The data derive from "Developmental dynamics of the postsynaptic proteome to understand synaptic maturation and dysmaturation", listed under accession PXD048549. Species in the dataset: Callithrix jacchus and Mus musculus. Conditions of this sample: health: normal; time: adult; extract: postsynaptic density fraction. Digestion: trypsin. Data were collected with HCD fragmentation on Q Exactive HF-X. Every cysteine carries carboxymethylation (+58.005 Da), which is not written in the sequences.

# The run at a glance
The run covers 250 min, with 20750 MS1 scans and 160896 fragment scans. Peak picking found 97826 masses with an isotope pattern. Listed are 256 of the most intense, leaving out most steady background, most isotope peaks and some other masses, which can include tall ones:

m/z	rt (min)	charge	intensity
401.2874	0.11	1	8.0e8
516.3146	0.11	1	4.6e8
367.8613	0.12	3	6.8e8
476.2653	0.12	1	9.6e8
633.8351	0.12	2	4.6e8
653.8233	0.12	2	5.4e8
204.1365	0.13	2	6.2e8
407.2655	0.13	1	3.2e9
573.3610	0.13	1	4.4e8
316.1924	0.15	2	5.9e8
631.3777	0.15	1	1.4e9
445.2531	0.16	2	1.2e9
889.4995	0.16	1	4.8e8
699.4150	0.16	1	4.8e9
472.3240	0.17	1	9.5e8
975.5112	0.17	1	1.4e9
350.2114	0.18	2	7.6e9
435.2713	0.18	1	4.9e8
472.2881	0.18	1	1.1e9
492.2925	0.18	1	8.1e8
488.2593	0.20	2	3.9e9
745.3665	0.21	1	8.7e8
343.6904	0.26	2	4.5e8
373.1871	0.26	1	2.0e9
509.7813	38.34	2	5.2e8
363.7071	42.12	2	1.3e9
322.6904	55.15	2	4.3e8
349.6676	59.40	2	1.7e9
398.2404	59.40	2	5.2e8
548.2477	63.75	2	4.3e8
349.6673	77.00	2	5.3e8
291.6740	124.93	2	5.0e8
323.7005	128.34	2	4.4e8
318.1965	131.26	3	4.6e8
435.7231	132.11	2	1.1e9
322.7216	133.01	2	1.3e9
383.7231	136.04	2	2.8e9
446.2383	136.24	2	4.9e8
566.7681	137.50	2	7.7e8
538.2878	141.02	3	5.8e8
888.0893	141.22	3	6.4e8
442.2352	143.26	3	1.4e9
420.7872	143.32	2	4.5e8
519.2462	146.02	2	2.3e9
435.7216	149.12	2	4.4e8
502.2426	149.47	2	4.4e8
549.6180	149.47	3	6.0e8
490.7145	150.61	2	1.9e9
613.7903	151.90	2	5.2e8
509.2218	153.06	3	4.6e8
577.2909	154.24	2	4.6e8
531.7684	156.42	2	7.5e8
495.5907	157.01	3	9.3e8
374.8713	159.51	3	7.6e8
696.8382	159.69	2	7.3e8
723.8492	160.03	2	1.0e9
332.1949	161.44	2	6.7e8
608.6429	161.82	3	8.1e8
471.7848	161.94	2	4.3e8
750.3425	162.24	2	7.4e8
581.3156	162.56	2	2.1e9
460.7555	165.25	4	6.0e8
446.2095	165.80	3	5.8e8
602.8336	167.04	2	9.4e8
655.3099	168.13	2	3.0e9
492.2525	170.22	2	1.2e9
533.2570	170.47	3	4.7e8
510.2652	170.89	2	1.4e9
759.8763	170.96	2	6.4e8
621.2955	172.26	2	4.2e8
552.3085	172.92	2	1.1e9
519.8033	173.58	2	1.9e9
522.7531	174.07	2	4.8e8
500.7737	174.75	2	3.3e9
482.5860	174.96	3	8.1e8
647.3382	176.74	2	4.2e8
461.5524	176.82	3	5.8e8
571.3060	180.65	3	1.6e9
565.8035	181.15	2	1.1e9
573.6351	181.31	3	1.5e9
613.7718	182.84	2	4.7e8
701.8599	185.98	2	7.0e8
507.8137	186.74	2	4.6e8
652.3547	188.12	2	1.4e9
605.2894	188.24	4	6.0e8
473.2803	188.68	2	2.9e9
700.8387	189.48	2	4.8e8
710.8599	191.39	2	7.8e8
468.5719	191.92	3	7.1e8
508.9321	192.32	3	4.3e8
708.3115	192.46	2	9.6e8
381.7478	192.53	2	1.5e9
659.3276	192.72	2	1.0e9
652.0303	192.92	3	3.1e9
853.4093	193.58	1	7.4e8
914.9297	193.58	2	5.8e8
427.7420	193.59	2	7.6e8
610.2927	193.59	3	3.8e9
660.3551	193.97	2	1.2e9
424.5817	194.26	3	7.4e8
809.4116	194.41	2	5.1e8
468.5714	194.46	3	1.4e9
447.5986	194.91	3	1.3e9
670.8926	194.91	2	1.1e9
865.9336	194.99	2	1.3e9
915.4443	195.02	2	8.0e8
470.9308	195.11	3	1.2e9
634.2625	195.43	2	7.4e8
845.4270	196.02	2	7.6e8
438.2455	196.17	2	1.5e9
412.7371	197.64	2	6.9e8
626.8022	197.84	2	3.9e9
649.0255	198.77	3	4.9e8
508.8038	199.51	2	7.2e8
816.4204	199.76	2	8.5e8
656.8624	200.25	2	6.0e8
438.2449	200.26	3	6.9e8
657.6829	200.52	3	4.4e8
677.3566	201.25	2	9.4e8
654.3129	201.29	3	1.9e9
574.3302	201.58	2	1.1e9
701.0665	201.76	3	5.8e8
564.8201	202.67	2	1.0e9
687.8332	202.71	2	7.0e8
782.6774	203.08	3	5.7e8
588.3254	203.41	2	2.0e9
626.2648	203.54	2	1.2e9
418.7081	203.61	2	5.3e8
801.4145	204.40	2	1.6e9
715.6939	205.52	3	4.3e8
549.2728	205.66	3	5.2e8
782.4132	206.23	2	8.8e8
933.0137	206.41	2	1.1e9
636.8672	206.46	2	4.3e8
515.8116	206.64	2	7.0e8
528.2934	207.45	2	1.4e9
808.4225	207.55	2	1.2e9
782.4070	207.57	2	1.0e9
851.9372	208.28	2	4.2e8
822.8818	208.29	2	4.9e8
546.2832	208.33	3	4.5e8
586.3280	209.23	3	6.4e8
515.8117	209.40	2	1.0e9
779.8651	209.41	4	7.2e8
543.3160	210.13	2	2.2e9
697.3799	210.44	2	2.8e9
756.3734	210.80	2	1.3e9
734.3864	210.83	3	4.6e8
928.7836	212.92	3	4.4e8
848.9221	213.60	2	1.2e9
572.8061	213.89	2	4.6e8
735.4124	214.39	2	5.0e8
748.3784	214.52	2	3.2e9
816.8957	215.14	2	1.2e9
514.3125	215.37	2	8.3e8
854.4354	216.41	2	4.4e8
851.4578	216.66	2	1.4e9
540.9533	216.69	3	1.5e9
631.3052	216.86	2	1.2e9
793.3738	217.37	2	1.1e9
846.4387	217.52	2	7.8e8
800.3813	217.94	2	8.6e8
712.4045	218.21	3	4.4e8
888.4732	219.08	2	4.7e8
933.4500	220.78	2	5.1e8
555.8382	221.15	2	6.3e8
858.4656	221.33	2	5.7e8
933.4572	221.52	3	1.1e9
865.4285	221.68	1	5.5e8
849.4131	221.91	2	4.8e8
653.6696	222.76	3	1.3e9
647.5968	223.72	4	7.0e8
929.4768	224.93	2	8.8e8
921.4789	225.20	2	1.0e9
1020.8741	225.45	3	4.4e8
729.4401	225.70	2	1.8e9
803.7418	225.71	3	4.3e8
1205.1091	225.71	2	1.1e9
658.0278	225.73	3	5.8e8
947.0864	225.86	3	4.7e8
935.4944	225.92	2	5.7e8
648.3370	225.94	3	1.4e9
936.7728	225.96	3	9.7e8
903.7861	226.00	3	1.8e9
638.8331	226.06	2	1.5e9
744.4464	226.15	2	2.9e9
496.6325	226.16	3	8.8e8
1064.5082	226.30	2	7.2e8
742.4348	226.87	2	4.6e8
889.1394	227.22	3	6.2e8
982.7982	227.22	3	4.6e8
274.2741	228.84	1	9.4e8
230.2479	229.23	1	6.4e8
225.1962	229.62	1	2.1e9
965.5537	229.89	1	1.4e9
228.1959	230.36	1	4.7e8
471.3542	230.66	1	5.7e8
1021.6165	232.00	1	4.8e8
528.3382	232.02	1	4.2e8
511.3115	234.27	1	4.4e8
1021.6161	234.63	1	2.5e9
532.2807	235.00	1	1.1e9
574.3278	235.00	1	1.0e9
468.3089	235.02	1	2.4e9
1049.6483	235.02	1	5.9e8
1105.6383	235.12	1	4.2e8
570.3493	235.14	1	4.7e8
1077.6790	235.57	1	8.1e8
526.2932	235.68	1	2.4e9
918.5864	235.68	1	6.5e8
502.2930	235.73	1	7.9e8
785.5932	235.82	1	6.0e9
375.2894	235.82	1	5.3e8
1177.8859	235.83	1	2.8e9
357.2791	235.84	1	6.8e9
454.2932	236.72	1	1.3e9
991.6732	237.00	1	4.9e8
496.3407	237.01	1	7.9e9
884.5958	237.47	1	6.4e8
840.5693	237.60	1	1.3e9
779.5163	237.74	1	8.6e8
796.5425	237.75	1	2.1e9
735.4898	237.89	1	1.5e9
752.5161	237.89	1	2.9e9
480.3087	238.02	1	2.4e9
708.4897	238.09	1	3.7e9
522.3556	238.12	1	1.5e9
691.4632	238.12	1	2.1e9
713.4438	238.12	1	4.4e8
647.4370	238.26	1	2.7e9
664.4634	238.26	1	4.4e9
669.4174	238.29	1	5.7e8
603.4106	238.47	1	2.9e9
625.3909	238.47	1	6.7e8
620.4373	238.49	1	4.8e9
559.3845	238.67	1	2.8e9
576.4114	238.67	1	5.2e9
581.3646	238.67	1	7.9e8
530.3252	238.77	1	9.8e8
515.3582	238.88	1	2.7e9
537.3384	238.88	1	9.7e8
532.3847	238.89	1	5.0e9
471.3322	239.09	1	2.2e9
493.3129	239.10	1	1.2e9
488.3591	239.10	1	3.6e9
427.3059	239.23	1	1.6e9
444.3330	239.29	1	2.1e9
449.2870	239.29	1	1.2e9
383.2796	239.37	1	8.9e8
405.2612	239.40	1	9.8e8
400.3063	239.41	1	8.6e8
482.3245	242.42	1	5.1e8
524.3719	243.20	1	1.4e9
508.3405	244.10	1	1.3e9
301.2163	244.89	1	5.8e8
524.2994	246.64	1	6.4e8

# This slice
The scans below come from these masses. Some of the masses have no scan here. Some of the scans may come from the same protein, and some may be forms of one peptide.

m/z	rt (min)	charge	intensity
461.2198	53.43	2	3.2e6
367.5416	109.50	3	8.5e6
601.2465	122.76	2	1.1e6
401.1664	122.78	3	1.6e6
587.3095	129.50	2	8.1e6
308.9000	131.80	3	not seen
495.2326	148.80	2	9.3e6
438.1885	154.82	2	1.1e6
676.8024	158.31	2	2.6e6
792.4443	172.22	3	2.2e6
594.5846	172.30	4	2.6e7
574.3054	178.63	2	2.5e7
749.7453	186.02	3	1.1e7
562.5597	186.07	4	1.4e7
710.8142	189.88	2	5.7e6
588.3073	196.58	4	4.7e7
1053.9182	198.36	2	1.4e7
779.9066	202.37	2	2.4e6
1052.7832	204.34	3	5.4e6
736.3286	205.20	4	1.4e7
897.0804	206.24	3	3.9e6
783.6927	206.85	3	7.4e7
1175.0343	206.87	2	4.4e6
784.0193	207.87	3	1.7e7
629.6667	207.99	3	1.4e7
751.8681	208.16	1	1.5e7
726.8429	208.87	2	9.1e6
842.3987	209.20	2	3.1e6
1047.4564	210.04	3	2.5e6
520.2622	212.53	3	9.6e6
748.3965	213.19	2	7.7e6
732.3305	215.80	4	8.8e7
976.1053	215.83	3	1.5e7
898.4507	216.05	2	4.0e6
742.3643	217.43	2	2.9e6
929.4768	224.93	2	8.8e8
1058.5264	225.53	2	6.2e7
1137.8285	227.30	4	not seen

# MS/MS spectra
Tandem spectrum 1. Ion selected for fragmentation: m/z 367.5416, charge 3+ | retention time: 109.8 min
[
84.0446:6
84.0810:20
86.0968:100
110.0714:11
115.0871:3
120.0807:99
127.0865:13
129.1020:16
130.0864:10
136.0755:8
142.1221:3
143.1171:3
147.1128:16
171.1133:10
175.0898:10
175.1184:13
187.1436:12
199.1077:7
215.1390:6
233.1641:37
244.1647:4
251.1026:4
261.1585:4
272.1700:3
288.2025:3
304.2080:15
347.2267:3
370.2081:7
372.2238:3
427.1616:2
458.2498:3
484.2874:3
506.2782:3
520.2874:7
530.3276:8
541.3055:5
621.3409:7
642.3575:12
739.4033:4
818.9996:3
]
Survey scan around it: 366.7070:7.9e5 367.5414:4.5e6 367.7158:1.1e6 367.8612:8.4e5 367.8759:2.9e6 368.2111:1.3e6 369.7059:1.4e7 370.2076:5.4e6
Putative IDs:
#1 FITPTGHSLK: 99%
Protein: Septin-8 (SEPTIN8, B0KWP7) (or a close relative)
Ion assignments:
imm. K-NH3	84.08
imm. L/I	86.10
imm. H	110.07
imm. F	120.08
y1-H2O	129.10
y1-NH3	130.09
y1	147.11
internal-TP-CO	171.11
internal-IT-CO	187.14
internal-TP	199.11
internal-IT	215.14
a2	233.16
b2	261.16
y3	347.23
y7 2+	370.21
y4	484.29
y5	541.31
y6	642.36
y7	739.40

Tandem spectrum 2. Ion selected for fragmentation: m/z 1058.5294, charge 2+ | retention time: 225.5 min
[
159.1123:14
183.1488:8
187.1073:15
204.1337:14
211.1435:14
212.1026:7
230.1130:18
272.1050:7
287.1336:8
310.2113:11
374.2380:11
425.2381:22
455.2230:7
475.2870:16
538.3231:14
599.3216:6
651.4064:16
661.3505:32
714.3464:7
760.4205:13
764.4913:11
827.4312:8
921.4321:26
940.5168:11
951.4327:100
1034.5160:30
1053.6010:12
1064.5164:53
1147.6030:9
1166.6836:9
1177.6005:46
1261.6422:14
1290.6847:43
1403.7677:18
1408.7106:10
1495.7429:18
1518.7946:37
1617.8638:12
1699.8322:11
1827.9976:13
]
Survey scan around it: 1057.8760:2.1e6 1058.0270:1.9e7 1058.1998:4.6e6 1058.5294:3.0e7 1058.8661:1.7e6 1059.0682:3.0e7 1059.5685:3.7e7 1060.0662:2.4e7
Putative IDs:
#1 SVTQGFSFNILCVGETGIGK with an M+1 precursor: 99%
Protein: Septin-8 (SEPTIN8, B0KWP7)
Ion assignments:
a2	159.11
b2	187.11
y2	204.13
internal-TQ-H2O	212.10
internal-TQ	230.11
internal-TQG	287.13
y4	374.24
b5-H2O	455.22
y5	475.29
y7	661.35
y8	760.42
y9	921.43
y10	1034.52
y11	1147.60
y12	1261.64
y13	1408.71
y14	1495.74
y16	1699.83

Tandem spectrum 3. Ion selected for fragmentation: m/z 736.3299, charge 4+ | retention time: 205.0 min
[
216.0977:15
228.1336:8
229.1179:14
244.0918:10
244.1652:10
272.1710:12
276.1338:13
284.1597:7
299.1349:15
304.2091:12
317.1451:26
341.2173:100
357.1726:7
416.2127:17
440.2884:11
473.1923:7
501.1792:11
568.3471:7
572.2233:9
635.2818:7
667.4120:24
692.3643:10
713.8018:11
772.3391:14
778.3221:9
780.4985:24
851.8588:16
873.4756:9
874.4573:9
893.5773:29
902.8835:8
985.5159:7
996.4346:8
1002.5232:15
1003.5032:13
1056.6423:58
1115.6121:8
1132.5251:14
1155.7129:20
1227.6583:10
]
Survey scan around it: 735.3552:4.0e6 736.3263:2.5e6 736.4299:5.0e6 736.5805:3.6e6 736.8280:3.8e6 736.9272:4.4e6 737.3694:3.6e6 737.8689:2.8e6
Putative IDs:
#1 STLM[+15.9949]NTLFNTTFETEEASHHEACVR: 90%
Protein: Septin-8 (SEPTIN8, B0KWP7)
Ion assignments:
b3-H2O	284.16
y5	635.28
y12 2+	713.80
y6	772.34
y13 2+	778.32
y14 2+	851.86
y8	996.43
Looks chimeric with: TSQVYLIVQVPPK [z=2] - y2 244.17, b3 317.15, y3 341.22, b4 416.21, y4 440.29, y5 568.35, y6 667.41, b6 692.36, y7 780.50, y8 893.58, y9 1056.64, y10 1155.71

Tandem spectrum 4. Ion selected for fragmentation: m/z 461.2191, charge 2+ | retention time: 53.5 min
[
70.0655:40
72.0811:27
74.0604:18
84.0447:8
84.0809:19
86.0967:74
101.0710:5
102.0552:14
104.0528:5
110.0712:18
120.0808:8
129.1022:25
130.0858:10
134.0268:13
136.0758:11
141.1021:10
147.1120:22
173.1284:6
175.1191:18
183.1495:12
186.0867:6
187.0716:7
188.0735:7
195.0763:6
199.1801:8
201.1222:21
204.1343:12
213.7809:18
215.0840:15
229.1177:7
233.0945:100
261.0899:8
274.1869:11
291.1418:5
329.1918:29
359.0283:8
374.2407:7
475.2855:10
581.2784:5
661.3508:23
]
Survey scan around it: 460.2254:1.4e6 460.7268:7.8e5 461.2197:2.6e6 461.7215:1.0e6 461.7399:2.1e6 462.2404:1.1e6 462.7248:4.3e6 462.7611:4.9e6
Putative IDs:
#1 CVGETGIGK: 50%
#2 CVGETGLGK: 50%
Protein: Septin-8 (SEPTIN8, B0KWP7) (or a close relative)
Ion assignments, taking the likeliest candidate:
imm. V	72.08
imm. T	74.06
imm. E-H2O	84.04
imm. K-NH3	84.08
imm. L/I	86.10
imm. E	102.06
y1-H2O	129.10
y1-NH3	130.09
a1	134.03
y1	147.11
internal-GE	187.07
y2	204.13
a2	233.09
b2	261.09
y4	374.24
y5	475.29
y7	661.35

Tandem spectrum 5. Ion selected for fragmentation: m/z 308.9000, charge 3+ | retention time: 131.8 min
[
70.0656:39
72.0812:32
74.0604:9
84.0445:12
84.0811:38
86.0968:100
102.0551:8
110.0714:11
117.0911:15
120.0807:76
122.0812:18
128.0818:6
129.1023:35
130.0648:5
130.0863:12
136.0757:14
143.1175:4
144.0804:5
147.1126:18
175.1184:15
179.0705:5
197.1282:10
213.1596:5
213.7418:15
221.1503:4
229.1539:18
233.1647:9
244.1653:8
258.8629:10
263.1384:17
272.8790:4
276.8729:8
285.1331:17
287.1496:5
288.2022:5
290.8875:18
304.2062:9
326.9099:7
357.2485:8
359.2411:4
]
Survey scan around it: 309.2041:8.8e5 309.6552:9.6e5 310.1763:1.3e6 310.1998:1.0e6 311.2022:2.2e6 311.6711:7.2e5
Putative IDs: not identified

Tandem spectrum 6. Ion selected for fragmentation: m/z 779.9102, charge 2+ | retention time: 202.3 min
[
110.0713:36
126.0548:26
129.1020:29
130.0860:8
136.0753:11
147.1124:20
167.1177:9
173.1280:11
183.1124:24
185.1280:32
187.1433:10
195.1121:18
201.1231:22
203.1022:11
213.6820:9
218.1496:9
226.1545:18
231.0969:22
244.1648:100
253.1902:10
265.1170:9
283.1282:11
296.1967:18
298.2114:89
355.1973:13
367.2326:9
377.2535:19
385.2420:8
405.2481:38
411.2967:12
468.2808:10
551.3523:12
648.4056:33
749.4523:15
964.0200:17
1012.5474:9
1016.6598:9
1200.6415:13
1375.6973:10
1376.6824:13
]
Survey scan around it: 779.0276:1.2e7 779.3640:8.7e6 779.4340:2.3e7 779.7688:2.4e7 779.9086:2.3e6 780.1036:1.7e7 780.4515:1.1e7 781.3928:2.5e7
Putative IDs: no confident match

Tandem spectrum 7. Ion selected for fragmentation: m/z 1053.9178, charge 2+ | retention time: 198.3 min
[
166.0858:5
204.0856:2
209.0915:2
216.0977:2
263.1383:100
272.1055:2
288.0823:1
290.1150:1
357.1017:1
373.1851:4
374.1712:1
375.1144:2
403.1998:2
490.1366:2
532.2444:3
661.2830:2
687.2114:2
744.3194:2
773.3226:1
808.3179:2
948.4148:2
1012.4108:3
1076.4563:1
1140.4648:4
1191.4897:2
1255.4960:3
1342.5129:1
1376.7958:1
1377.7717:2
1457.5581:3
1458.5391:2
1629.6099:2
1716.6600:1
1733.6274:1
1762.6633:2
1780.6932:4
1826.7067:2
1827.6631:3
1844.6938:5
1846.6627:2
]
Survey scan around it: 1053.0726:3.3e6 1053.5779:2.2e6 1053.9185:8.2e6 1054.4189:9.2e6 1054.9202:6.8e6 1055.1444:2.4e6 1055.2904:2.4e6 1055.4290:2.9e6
Putative IDs:
#1 CKLEEM[+15.9949]GFQDSDGDSQPF: 99%
Protein: Septin-8 (SEPTIN8, B0KWP7)
Ion assignments:
y1	166.09
internal-SQ	216.10
y2	263.14
b2-H2O	272.11
internal-DGD	288.08
b2	290.12
y3-H2O	373.19
y3-NH3	374.17
internal-DSDG	375.11
b3	403.20
b4	532.24
b5	661.28
b6-CH4SO	744.32
b6	808.32
b8-CH4SO	948.41
b8	1012.41
b9	1140.46
b10-CH4SO	1191.49
b10	1255.50
b11	1342.51
b12	1457.56
b14	1629.61
b16-CH4SO	1780.69
b16-NH3	1827.66
b16	1844.69

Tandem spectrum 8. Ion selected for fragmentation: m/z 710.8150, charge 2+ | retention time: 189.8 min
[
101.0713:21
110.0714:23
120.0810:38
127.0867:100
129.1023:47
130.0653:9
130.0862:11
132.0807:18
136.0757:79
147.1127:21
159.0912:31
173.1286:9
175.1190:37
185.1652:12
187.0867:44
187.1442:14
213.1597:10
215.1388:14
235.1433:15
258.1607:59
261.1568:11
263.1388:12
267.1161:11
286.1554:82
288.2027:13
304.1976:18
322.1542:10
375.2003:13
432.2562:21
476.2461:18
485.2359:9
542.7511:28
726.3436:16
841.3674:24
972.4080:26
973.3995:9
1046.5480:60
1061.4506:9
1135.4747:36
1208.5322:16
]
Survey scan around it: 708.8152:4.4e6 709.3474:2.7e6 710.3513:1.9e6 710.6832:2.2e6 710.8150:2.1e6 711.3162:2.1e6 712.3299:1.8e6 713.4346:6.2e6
Putative IDs:
#1 VWYMDSYTNNK: 99%
Protein: Olfactomedin 3 (OLFM3, A0A2R8MP05)
Ion assignments:
y1-H2O	129.10
y1-NH3	130.09
imm. Y	136.08
y1	147.11
imm. W	159.09
a2	258.16
y2	261.16
b2	286.16
y3	375.20
y4	476.25
y6	726.34
y7	841.37
y8	972.41
y9	1135.47

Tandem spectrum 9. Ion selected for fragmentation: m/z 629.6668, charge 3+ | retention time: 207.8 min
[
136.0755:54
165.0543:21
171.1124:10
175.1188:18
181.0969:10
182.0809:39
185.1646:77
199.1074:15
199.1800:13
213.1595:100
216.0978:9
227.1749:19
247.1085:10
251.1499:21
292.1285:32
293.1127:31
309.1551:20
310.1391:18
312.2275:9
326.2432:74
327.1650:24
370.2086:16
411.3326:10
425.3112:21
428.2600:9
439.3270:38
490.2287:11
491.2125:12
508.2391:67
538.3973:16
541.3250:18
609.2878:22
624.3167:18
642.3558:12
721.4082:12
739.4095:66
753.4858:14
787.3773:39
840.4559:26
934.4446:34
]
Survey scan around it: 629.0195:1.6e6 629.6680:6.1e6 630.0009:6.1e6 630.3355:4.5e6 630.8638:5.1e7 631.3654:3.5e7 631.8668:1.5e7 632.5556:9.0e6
Relative to scan 1, this peptide measures about 786.38 Da heavier. The peaks in common include that scan's y6, y7 and y7 2+.
Putative IDs:
#1 IHVCLYFITPTGHSLK: 90%
Protein: Septin-8 (SEPTIN8, B0KWP7) (or a close relative)
Ion assignments:
imm. Y	136.08
b2	251.15
y7 2+	370.21
b5	624.32
y6	642.36
y7	739.41
b6	787.38
y8	840.46
b7	934.44

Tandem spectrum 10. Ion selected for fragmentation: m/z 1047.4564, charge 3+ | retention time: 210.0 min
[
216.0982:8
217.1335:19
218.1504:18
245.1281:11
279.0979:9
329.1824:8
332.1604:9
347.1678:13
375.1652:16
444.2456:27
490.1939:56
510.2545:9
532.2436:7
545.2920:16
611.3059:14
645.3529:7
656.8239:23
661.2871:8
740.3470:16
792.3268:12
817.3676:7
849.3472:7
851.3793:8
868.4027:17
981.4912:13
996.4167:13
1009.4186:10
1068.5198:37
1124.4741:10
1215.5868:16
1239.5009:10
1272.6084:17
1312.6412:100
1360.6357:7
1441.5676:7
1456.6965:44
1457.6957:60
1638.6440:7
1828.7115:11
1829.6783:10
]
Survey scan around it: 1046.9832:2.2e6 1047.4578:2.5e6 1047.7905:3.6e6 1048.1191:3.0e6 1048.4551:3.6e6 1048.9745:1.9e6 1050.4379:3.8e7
Putative IDs:
#1 CKLEEMGFQDSDGDSQPFSLQETYEAK: 90%
Protein: Septin-8 (SEPTIN8, B0KWP7)
Ion assignments:
internal-SQ	216.10
internal-PF-CO	217.13
y2	218.15
internal-PF	245.13
y3-H2O	329.18
internal-PFS	332.16
b8-NH3 2+	490.19
y4	510.25
b4	532.24
y5	611.31
y11 2+	656.82
b5	661.29
y6	740.35
b6	792.33
b7	849.35
y7-NH3	851.38
y7	868.40
y8	981.49
b8	996.42
y9	1068.52
b9	1124.47
y10	1215.59
b10	1239.50
y11	1312.64
b12	1441.57
b16	1828.71

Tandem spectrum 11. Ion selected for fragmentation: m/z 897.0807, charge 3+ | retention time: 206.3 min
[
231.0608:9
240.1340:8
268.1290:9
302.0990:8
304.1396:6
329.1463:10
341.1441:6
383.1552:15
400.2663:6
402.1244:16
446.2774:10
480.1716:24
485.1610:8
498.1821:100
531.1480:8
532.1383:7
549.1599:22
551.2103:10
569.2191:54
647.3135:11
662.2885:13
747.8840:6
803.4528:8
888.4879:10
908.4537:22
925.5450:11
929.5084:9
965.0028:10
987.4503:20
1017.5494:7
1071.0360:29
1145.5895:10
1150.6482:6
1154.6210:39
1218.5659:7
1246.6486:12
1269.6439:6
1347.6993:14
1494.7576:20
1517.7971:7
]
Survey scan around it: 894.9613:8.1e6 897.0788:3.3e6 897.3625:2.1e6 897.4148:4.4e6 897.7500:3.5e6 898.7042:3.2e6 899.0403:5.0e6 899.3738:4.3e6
Putative IDs:
#1 DDGNM[+15.9949]PDIPSHPQDPQGPSLEWLK: 90%
Protein: NADH dehydrogenase [ubiquinone] 1 alpha subcomplex subunit 3 (LOC103787884, F6XMD2)
Ion assignments:
b2	231.06
internal-PQD	341.14
b4	402.12
y3	446.28
b5-CH4SO	485.16
b5-H2O	531.15
b5-NH3	532.14
b5	549.16
internal-PDIPSH	647.31
internal-PSHPQD	662.29
y13 2+	747.88
y16 2+	908.45
y8	929.51
y17 2+	965.00
y19 2+	1071.04
y10	1154.62
y11	1269.64
y13	1494.76

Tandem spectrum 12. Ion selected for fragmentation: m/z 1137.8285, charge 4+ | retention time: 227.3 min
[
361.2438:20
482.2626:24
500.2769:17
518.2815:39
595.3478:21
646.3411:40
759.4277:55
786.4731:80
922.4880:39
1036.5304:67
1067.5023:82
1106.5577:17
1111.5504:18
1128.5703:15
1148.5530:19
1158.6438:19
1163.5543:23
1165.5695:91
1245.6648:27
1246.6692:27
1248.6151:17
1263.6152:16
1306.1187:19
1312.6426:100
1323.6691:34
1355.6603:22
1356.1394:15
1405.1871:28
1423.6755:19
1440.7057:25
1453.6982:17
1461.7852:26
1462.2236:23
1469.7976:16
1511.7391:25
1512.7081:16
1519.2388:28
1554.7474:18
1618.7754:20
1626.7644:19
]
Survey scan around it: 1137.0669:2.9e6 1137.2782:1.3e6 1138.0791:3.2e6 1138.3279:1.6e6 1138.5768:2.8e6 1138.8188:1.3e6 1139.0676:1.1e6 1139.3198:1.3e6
Putative IDs:
#1 LTIVDAVGFGDQINKDESYRPIVDYIDAQFENYLQEELK: 90%
Protein: Septin-8 (SEPTIN8, B0KWP7)
Ion assignments:
y4-H2O	500.28
y4	518.28
b6-H2O	595.35
y5	646.34
y6	759.43
y7	922.49
y8	1036.53
y18-H2O 2+	1106.56
b20 2+	1111.55
b30 3+	1128.57
y9-NH3	1148.55
y9	1165.57
y10	1312.64
b24 2+	1323.67
b25 2+	1405.19
y11-NH3	1423.68
y11	1440.71
y12	1511.74
b27 2+	1519.24
y13	1626.76

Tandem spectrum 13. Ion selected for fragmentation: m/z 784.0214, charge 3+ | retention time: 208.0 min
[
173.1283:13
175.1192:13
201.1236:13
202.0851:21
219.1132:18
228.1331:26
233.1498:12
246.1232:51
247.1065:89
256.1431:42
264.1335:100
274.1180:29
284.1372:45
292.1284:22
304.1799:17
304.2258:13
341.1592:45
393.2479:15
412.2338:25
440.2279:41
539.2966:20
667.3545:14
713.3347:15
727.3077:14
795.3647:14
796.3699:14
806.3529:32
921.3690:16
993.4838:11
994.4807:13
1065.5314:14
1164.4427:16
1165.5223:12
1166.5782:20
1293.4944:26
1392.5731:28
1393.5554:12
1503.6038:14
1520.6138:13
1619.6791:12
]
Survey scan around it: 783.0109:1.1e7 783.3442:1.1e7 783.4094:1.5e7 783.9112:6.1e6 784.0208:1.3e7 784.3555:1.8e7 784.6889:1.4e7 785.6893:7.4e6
Putative IDs:
#1 QYPWGVVQVENEN[+0.9840]HCDFVK: 95%
Protein: Septin-8 (SEPTIN8, B0KWP7) (or a close relative)
Ion assignments:
y4-NH3 2+	246.12
a2	264.13
b2-H2O	274.12
b2	292.13
internal-PWG	341.16
y3	393.25
internal-PWGV	440.23
internal-PWGVV	539.30
internal-PWGVVQ	667.35
b6-H2O	713.33
y6	806.35
y7	921.37
y9	1164.44
y10	1293.49
y11	1392.57
y12-NH3	1503.60
y12	1520.61
y13	1619.68

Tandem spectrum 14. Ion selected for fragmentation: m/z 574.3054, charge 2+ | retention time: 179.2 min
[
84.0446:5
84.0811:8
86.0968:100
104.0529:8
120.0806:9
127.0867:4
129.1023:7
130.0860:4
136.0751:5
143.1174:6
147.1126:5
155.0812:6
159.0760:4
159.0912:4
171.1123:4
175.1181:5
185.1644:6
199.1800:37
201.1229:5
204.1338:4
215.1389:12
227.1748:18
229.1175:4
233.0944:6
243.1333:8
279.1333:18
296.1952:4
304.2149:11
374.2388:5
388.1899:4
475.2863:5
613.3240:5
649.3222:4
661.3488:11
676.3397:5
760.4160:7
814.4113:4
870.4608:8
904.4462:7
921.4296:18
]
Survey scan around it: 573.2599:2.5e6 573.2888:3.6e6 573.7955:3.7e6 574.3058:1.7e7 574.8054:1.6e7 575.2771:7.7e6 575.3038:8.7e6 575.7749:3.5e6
Putative IDs:
#1 ILCVGETGIGK: 50%
#2 ILCVGETGLGK: 50%
Protein: Septin-8 (SEPTIN8, B0KWP7) (or a close relative)
Ion assignments, taking the likeliest candidate:
imm. E-H2O	84.04
imm. K-NH3	84.08
imm. L/I	86.10
y1-H2O	129.10
y1-NH3	130.09
internal-GI-CO	143.12
y1	147.11
internal-TG	159.08
internal-GI	171.11
a2	199.18
y2	204.13
b2	227.17
y4	374.24
b3	388.19
y5	475.29
y7	661.35
y8	760.42
y9	921.43

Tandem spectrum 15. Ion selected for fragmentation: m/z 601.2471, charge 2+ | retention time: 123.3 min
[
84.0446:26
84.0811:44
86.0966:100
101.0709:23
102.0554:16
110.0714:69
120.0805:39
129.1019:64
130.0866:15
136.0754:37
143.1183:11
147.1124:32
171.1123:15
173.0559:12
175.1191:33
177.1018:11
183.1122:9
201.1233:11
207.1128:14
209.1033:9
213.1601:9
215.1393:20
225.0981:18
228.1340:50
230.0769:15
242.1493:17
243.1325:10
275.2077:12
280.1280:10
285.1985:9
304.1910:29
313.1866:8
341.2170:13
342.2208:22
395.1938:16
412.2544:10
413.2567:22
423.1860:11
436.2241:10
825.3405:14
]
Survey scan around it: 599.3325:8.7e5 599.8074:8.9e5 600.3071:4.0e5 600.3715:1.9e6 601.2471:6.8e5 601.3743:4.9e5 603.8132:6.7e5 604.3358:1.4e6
Putative IDs:
#1 DGGFCEVCKK: 99%
Protein: Prosaposin (PSAP, A0A5F4VZ74)
Ion assignments:
imm. E-H2O	84.04
imm. K-NH3	84.08
imm. E	102.06
imm. F	120.08
y1-H2O	129.10
y1-NH3	130.09
y1	147.11
b2	173.06
b3	230.08
y2	275.21
y3	436.22
y6	825.34

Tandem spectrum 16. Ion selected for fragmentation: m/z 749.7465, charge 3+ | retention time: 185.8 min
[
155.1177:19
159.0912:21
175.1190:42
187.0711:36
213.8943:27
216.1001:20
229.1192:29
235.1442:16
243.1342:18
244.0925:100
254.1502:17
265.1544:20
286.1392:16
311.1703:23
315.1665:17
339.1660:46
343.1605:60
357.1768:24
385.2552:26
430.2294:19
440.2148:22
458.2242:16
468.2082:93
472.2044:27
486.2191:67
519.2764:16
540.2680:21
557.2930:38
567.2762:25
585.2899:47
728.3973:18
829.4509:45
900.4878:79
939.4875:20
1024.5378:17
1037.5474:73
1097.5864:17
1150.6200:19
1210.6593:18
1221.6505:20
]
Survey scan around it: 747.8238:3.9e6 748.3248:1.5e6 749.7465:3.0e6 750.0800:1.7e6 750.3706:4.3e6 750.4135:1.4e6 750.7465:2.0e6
Putative IDs:
#1 KAAVEALQSQALHATSQQPLR: 99%
Protein: Septin-8 (SEPTIN8, B0KWP7)
Ion assignments:
y1	175.12
b3-NH3	254.15
y3	385.26
y9 2+	519.28
y6	728.40
y7	829.45
y8	900.49
y17 2+	939.49
y19 2+	1024.54
y9	1037.55
b11	1097.59
y10	1150.62
b12	1210.66
y11	1221.65

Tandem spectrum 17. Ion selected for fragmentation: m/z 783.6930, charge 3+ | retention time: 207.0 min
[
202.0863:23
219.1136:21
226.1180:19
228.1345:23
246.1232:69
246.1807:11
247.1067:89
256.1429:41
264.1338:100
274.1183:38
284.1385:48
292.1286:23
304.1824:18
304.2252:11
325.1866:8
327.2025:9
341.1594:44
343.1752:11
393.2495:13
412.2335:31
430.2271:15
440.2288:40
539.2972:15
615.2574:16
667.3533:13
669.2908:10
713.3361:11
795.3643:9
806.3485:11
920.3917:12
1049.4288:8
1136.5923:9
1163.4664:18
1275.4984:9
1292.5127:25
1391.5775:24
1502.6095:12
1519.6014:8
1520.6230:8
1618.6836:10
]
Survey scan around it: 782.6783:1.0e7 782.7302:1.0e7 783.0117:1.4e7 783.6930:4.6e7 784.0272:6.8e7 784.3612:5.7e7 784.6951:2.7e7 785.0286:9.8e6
Against scan 13, this peptide measures about 0.99 Da lighter. Shared peaks include that scan's b2, y3 and y6. Moved by the same mass: scan 13's y7 to 920.39, y9 to 1163.47, y10 to 1292.51, y11 to 1391.58.
Putative IDs:
#1 QYPWGVVQVENENHCDFVK: 99%
Protein: Septin-8 (SEPTIN8, B0KWP7) (or a close relative)
Ion assignments:
y2	246.18
a2	264.13
b2-H2O	274.12
b2	292.13
internal-VVQ	327.20
internal-PWG	341.16
internal-WGV	343.18
y3	393.25
internal-PWGV	440.23
internal-PWGVV	539.30
b5-NH3	615.26
internal-PWGVVQ	667.35
y5	669.29
b6-H2O	713.34
y6	806.35
y7	920.39
y8	1049.43
y9	1163.47
y10-NH3	1275.50
y10	1292.51
y11	1391.58
y12-NH3	1502.61

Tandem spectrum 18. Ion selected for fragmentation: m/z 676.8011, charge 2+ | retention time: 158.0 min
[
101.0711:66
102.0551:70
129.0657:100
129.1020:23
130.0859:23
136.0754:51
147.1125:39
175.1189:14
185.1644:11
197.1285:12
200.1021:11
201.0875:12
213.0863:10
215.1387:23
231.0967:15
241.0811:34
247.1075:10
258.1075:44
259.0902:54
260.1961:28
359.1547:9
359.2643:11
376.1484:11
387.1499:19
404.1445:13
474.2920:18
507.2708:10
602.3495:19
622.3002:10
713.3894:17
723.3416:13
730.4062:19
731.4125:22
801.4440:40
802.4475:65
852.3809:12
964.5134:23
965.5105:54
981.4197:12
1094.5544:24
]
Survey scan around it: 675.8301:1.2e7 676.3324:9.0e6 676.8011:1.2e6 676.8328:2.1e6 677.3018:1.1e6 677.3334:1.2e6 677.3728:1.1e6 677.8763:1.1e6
Putative IDs:
#1 ELEEETN[+0.9840]AFNR: 70%
#2 ELEEETNAFN[+0.9840]R: 10%
#3 EELEETN[+0.9840]AFNR: 5%
Protein: Septin-8 (SEPTIN8, B0KWP7), if the peptide is right
Ion assignments, taking the likeliest candidate:
a1	102.06
y1	175.12
a2	215.14
y4	507.27
y5	622.30
y6	723.34
y7	852.38
y8	981.42

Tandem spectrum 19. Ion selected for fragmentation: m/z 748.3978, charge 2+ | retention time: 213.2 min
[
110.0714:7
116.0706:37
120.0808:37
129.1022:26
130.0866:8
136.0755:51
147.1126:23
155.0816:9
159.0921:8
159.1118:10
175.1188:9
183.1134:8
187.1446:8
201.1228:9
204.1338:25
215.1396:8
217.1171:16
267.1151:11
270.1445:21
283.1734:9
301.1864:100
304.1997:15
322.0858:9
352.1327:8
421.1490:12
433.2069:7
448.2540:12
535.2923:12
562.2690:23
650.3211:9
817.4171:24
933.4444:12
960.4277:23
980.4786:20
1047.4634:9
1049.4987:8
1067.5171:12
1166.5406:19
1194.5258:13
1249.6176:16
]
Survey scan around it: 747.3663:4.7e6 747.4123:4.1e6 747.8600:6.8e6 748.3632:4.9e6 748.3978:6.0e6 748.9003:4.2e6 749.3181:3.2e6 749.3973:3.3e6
Putative IDs:
#1 KASGWSSIYSVTIP: 90%
Protein: Septin-8 (SEPTIN8, B0KWP7)
Ion assignments:
y1	116.07
imm. Y	136.08
imm. W	159.09
b2-NH3	183.11
b3-NH3	270.14
b8	817.42
b9	980.48
b10-H2O	1049.50
b10	1067.52
b12-H2O	1249.62

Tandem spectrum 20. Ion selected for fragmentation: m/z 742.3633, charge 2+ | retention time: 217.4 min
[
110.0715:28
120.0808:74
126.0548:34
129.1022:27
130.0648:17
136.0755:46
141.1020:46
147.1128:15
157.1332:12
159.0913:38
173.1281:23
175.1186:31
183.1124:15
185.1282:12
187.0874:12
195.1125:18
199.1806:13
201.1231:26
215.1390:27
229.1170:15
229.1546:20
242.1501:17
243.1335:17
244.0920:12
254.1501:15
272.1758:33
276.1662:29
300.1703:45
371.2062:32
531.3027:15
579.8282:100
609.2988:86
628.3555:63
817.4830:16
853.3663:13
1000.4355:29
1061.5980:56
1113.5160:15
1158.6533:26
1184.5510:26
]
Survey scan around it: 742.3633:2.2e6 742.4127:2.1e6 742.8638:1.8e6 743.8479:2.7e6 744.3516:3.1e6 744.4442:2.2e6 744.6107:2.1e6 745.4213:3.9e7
Putative IDs:
#1 IWALFEDPYSSR: 99%
Protein: Voltage-gated potassium channel KCNC1 (Kcnc1, P15388, Mus musculus)
Ion assignments:
imm. F	120.08
imm. Y	136.08
imm. W	159.09
y1	175.12
a2	272.18
b2	300.17
b3	371.21
y5	609.30
y7	853.37
y8	1000.44
y9	1113.52
y10	1184.55

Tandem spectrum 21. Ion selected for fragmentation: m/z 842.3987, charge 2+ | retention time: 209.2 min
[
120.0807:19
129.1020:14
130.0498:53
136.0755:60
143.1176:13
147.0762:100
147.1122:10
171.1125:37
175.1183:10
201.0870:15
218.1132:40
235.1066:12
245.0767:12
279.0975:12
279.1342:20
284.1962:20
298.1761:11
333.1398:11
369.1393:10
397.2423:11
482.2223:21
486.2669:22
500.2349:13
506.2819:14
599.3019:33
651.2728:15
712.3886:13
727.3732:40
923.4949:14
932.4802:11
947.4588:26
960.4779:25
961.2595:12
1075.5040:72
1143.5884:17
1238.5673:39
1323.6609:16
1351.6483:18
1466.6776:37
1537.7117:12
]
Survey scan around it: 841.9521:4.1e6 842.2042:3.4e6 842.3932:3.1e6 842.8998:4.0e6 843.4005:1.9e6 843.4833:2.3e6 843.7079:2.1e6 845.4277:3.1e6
Putative IDs:
#1 DESYRPIVDYIDAQ: 99%
Protein: Septin-8 (SEPTIN8, B0KWP7)
Ion assignments:
y1-NH3	130.05
imm. Y	136.08
y1	147.08
y2-NH3	201.09
y2	218.11
b2	245.08
internal-DY	279.10
y3	333.14
b5	651.27
a8	932.48
b8	960.48
b9	1075.50
b10	1238.57
a11	1323.66
b11	1351.65
b12	1466.68
b13	1537.71

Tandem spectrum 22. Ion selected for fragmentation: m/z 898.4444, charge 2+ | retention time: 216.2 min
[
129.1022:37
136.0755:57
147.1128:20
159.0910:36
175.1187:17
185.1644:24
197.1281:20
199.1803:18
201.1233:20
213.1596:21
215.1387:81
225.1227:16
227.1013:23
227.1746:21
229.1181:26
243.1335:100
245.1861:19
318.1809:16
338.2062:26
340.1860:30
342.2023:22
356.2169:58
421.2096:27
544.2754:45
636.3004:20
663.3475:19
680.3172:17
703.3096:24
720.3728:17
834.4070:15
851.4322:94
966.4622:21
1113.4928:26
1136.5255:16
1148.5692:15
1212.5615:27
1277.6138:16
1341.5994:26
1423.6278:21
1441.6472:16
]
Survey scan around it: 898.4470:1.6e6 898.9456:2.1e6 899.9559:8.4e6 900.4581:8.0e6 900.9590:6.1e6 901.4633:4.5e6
Putative IDs:
#1 EILVEVM[+15.9949]DPSFVCLK: 99%
Protein: Prosaposin (PSAP, A0A5F4VZ74)
Ion assignments:
y1-H2O	129.10
y1	147.11
internal-LV-CO	185.16
internal-IL-CO	199.18
internal-VE-CO	201.12
internal-LV	213.16
a2	215.14
b2-H2O	225.12
internal-IL	227.17
internal-VE	229.12
b2	243.13
b3-H2O	338.21
internal-LVE	342.20
b3	356.22
y3	421.21
y7-NH3	834.41
y7	851.43
y8	966.46
y9	1113.49
y10-CH4SO	1148.57
y10	1212.56
y11-CH4SO	1277.61
y11	1341.60

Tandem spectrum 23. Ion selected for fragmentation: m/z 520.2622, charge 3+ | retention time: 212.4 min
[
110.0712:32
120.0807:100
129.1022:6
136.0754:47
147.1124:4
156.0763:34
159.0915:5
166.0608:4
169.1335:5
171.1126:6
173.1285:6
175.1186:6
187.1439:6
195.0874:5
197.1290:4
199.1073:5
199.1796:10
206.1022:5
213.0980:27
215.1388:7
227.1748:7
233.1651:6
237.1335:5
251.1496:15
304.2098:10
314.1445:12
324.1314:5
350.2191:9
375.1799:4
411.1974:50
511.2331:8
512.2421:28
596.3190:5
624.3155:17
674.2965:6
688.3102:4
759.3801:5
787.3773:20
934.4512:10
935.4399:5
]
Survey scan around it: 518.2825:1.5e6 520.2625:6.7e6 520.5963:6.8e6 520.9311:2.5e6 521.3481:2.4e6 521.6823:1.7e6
Relative to scan 9, the neutral mass is about 328.21 Da lighter. Recurring here: that scan's b2, b5, b6 and b7. Moved by the same mass, divided by the ion's charge: that scan's y6 to 314.14 (y3 here), y7 to 411.20 (y4 here), y7 2+ to 206.10 (y4 2+ here), y8 to 512.24 (y5 here).
Putative IDs:
#1 IHVCLYFITPTGH: 99%
Protein: Septin-8 (SEPTIN8, B0KWP7) (or a close relative)
Ion assignments:
imm. H	110.07
imm. F	120.08
imm. Y	136.08
y1	156.08
internal-TP-CO	171.11
internal-IT-CO	187.14
y2-H2O	195.09
internal-IT-H2O	197.13
internal-TP	199.11
y4 2+	206.10
y2	213.10
internal-IT	215.14
internal-HV	237.13
b2	251.15
y3	314.14
b3	350.22
y4	411.20
b4	511.23
y5	512.24
a5	596.32
b5	624.32
a6	759.38
b6	787.38
b7	934.45

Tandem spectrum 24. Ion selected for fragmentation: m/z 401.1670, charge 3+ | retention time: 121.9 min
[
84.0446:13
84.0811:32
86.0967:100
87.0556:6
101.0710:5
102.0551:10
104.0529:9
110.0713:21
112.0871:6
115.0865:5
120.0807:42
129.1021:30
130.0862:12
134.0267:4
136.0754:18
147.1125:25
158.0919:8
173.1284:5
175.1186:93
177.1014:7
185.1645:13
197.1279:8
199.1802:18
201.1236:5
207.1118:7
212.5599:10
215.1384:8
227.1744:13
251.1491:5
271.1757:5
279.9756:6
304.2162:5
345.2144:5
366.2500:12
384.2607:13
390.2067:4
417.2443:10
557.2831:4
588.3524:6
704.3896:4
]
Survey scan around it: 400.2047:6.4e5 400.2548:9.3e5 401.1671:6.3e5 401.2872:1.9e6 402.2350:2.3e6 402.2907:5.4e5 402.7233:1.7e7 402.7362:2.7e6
Putative IDs:
#1 DGGFCEVCKK: 60%
Protein: Prosaposin (PSAP, A0A5F4VZ74), if the peptide is right
Ion assignments:
imm. E-H2O	84.04
imm. K-NH3	84.08
imm. E	102.06
imm. F	120.08
y1-H2O	129.10
y1-NH3	130.09
y1	147.11

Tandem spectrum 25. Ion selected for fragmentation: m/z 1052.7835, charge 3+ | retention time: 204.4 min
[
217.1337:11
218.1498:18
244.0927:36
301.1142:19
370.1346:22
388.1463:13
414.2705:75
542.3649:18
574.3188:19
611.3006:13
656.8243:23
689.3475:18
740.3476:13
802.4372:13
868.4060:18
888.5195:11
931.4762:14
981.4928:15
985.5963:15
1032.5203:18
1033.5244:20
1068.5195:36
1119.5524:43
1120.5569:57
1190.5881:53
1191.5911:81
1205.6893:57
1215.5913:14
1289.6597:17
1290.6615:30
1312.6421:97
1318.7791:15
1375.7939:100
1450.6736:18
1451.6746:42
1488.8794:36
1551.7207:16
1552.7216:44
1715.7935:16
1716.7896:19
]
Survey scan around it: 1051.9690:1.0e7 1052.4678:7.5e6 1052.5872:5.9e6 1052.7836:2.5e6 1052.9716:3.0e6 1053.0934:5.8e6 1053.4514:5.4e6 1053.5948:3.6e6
Relative to scan 10, this peptide measures about 15.98 Da heavier. Recurring here: that scan's y5, y6, y7, y8, y9, y10, y11 and y11 2+.
Putative IDs:
#1 CKLEEM[+15.9949]GFQDSDGDSQPFSLQETYEAK: 90%
Protein: Septin-8 (SEPTIN8, B0KWP7)
Ion assignments:
y2	218.15
y5	611.30
y11 2+	656.82
y6	740.35
y7	868.41
y8	981.49
y9	1068.52
y10	1215.59
y11	1312.64
Looks chimeric with: DQGSYTCVASTELDQDLAK [z=2] - b2 244.09, b3 301.11, b4 388.15, y5 574.32, y6 689.35, y8 931.48, y9 1032.52, y10 1119.55, y11 1190.59, y12 1289.66, y13 1450.67, y14 1551.72

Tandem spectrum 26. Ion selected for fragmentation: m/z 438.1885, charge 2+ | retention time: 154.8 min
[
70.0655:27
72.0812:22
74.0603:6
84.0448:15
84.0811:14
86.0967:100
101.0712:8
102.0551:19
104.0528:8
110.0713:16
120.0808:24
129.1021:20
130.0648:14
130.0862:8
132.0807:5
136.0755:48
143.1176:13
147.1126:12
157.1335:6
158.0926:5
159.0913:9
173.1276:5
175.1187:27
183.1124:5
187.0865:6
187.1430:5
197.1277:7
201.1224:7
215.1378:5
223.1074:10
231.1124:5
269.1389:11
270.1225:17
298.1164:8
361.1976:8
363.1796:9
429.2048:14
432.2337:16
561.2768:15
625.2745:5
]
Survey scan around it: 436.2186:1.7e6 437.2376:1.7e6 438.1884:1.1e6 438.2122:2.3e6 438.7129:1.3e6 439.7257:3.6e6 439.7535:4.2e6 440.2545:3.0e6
Putative IDs:
#1 YSFDMGR: 95%
Protein: Olfactomedin 3 (OLFM3, A0A2R8MP05)
Ion assignments:
imm. M	104.05
imm. F	120.08
imm. Y	136.08
y1-NH3	158.09
y1	175.12
a2	223.11
y3	363.18
y5	625.27

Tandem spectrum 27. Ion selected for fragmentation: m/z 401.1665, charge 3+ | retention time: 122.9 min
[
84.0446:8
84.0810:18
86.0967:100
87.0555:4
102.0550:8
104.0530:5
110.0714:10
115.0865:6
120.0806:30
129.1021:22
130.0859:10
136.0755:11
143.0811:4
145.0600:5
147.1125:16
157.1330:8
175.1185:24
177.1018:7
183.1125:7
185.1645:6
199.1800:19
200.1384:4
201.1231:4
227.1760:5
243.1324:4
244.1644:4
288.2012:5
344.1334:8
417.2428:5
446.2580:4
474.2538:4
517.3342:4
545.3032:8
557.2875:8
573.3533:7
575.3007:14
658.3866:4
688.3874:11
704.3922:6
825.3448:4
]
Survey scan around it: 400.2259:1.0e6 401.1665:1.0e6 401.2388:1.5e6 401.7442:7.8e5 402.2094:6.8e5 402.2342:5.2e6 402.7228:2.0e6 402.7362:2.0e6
Putative IDs:
#1 DGGFCEVCKK: 60%
Protein: Prosaposin (PSAP, A0A5F4VZ74), if the peptide is right
Ion assignments:
imm. E-H2O	84.04
imm. K-NH3	84.08
imm. E	102.06
imm. F	120.08
y1-H2O	129.10
y1-NH3	130.09
a2	145.06
y1	147.11
y6	825.34

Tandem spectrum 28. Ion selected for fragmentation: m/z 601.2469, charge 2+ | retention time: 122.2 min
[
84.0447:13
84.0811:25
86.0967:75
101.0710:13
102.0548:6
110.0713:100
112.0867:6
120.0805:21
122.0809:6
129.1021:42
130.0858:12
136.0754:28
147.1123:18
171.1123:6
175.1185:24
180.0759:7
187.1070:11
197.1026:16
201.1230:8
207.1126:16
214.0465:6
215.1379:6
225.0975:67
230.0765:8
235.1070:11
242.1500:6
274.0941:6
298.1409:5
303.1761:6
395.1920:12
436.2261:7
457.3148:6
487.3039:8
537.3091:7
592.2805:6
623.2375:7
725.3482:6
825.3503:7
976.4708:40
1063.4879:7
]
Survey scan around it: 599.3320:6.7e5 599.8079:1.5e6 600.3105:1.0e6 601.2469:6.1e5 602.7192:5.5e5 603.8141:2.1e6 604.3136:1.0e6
Same precursor as scan 15. Recurring here: scan 15's b3, y1, y3 and y6.
Putative IDs:
#1 DGGFCEVCKK: 90%
Protein: Prosaposin (PSAP, A0A5F4VZ74)
Ion assignments:
imm. E-H2O	84.04
imm. K-NH3	84.08
imm. E	102.05
imm. F	120.08
y1-H2O	129.10
y1-NH3	130.09
y1	147.11
b3	230.08
y3	436.23
y6	825.35

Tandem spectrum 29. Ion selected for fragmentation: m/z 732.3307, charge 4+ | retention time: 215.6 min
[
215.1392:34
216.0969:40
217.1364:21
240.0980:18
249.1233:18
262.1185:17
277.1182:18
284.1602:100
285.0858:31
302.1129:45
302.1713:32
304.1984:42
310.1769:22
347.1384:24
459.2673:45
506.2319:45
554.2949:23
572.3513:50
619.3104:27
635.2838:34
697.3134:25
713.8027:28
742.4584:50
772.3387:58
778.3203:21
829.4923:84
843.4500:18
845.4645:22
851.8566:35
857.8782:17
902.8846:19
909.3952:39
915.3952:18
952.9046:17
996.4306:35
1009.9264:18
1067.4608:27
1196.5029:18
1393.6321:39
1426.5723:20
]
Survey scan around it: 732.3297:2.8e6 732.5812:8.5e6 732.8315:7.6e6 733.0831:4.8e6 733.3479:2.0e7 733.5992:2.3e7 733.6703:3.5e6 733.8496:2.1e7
Compared with scan 3, this peptide measures about 16.00 Da lighter. Shared peaks include scan 3's y5, y6, y8, y12 2+, y13 2+ and y14 2+.
Putative IDs:
#1 STLMNTLFNTTFETEEASHHEACVR: 99%
Protein: Septin-8 (SEPTIN8, B0KWP7)
Ion assignments:
b3-H2O	284.16
b3	302.17
internal-MNT	347.14
y4	506.23
y5	635.28
y12 2+	713.80
y6	772.34
y13 2+	778.32
y14 2+	851.86
y7	909.40
y16 2+	952.90
y8	996.43
y17 2+	1009.93
y9	1067.46
y10	1196.50

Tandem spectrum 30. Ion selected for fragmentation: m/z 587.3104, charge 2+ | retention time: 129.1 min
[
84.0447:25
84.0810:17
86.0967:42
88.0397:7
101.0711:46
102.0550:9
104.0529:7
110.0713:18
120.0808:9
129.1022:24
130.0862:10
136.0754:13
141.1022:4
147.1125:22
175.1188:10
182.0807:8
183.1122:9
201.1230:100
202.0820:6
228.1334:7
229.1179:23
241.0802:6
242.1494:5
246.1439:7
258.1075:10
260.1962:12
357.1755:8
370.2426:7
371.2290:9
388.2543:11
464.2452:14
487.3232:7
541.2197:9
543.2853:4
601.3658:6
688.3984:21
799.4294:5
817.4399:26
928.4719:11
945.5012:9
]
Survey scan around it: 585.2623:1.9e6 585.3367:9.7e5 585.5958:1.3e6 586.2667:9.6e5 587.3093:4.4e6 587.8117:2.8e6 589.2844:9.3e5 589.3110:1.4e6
Putative IDs:
#1 DLQESNVQLK: 99%
Protein: Septin-8 (SEPTIN8, B0KWP7)
Ion assignments:
imm. E-H2O	84.04
imm. K-NH3	84.08
imm. L/I	86.10
a1	88.04
imm. Q	101.07
imm. E	102.06
y1-H2O	129.10
y1-NH3	130.09
y1	147.11
a2	201.12
internal-SN	202.08
internal-VQ	228.13
b2	229.12
internal-LQ	242.15
internal-QE	258.11
y2	260.20
b3	357.18
y3-H2O	370.24
y3-NH3	371.23
y3	388.25
y8-H2O 2+	464.25
y4	487.32
y5	601.37
y6	688.40
y7-H2O	799.43
y7	817.44
y8-NH3	928.47
y8	945.50

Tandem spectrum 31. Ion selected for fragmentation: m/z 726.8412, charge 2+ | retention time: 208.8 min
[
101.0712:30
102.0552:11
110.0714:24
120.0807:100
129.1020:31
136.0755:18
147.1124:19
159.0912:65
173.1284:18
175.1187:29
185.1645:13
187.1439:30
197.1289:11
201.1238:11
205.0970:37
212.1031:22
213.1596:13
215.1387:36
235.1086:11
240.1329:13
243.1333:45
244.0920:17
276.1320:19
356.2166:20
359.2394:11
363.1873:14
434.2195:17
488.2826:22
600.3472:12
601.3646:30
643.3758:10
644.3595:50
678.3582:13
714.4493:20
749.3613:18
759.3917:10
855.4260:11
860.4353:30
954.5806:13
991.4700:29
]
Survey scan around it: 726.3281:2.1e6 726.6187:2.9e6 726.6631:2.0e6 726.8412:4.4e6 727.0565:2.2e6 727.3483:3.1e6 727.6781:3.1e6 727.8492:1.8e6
Putative IDs:
#1 FGAWMTDPLASEK: 90%
Protein: Olfactomedin 3 (OLFM3, A0A2R8MP05)
Ion assignments:
imm. E	102.06
imm. F	120.08
y1-H2O	129.10
y1	147.11
imm. W	159.09
b2	205.10
b3	276.13
y3	363.19
y4	434.22
y6	644.36
y7	759.39
y8	860.44
y9	991.47

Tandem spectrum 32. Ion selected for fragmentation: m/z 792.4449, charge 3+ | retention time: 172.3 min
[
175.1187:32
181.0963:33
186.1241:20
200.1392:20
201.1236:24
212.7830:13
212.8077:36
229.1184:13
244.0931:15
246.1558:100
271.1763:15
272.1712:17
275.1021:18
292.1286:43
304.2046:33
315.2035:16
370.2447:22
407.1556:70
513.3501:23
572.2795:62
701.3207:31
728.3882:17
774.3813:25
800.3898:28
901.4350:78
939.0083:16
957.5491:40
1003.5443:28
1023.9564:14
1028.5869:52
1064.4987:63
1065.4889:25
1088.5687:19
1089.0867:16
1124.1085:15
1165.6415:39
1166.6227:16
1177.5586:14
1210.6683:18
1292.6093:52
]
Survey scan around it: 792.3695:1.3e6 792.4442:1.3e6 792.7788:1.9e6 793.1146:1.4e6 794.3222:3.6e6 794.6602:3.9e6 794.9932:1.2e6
Against scan 16, this peptide measures about 128.10 Da heavier. The peaks in common include that scan's b12. Moved by the same mass, divided by the ion's charge: that scan's y3 to 513.35 (y4 here), y7 to 957.55 (y8 here), y8 to 1028.59 (y9 here), y9 to 1165.64 (y10 here), y17 2+ to 1003.54 (y18 2+ here).
Putative IDs:
#1 KAAVEALQSQALHATSQQPLRK: 90%
Protein: Septin-8 (SEPTIN8, B0KWP7)
Ion assignments:
b2	200.14
b3	271.18
b4	370.24
y4	513.35
y17 2+	939.01
y8	957.55
y18 2+	1003.54
y9	1028.59
y21 2+	1124.11
y10	1165.64
b12	1210.67

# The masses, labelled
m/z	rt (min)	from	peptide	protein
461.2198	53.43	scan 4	CVGETGIGK (I or L uncertain)	SEPTIN8 (or a close relative)
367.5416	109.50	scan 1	FITPTGHSLK	SEPTIN8 (or a close relative)
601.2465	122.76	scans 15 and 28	DGGFCEVCKK	PSAP
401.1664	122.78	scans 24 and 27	DGGFCEVCKK (uncertain)	PSAP, if the peptide is right
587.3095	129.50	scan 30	DLQESNVQLK	SEPTIN8
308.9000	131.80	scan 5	not assigned	-
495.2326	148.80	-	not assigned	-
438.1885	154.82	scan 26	YSFDMGR	OLFM3
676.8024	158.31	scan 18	ELEEETN[+0.9840]AFNR (uncertain)	SEPTIN8, if the peptide is right
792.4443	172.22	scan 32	KAAVEALQSQALHATSQQPLRK	SEPTIN8
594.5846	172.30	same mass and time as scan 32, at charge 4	KAAVEALQSQALHATSQQPLRK	SEPTIN8
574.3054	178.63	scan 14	ILCVGETGIGK (I or L uncertain)	SEPTIN8 (or a close relative)
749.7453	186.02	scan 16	KAAVEALQSQALHATSQQPLR	SEPTIN8
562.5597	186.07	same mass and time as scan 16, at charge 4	KAAVEALQSQALHATSQQPLR	SEPTIN8
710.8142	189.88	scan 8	VWYMDSYTNNK	OLFM3
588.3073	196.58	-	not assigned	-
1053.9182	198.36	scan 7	CKLEEM[+15.9949]GFQDSDGDSQPF	SEPTIN8
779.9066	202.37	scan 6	not assigned	-
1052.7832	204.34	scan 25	CKLEEM[+15.9949]GFQDSDGDSQPFSLQETYEAK	SEPTIN8
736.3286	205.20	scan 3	STLM[+15.9949]NTLFNTTFETEEASHHEACVR	SEPTIN8
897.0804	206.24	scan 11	DDGNM[+15.9949]PDIPSHPQDPQGPSLEWLK	NADH dehydrogenase [ubiquinone] 1 alpha subcomplex subunit 3 (F6XMD2)
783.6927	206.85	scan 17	QYPWGVVQVENENHCDFVK	SEPTIN8 (or a close relative)
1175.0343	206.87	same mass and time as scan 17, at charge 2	QYPWGVVQVENENHCDFVK	SEPTIN8 (or a close relative)
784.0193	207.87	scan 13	QYPWGVVQVENEN[+0.9840]HCDFVK	SEPTIN8 (or a close relative)
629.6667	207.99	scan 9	IHVCLYFITPTGHSLK	SEPTIN8 (or a close relative)
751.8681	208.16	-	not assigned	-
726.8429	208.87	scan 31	FGAWMTDPLASEK	OLFM3
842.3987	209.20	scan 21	DESYRPIVDYIDAQ	SEPTIN8
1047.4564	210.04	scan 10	CKLEEMGFQDSDGDSQPFSLQETYEAK	SEPTIN8
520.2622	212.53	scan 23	IHVCLYFITPTGH	SEPTIN8 (or a close relative)
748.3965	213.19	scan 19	KASGWSSIYSVTIP	SEPTIN8
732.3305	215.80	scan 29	STLMNTLFNTTFETEEASHHEACVR	SEPTIN8
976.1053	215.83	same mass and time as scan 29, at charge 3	STLMNTLFNTTFETEEASHHEACVR	SEPTIN8
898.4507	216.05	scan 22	EILVEVM[+15.9949]DPSFVCLK	PSAP
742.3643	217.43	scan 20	IWALFEDPYSSR	Kcnc1
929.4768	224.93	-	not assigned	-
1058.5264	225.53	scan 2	SVTQGFSFNILCVGETGIGK with an M+1 precursor	SEPTIN8
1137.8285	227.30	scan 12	LTIVDAVGFGDQINKDESYRPIVDYIDAQFENYLQEELK	SEPTIN8

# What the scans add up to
- Scans 1, 2, 3, 4, 7, 9, 10, 12, 13, 14, 16, 17, 19, 21, 23, 25, 29, 30 and 32: 16 peptides of Septin-8 (SEPTIN8, B0KWP7). These scans cover residues 38-82, 89-137, 150-165, 257-275, 303-329, 402-423 and 429-442 of its 442 residues. 6 of the peptides could also come from a close relative. Scan 18 may belong here too.
- Scans 8, 26 and 31: 3 peptides of Olfactomedin 3 (OLFM3, A0A2R8MP05). These scans cover residues 238-250, 254-264 and 315-321 of its 478 residues.
- Scans 15, 22 and 28: 2 peptides of Prosaposin (PSAP, A0A5F4VZ74). These scans cover residues 418-427 and 477-491 of its 537 residues. Scans 24 and 27 may belong here too.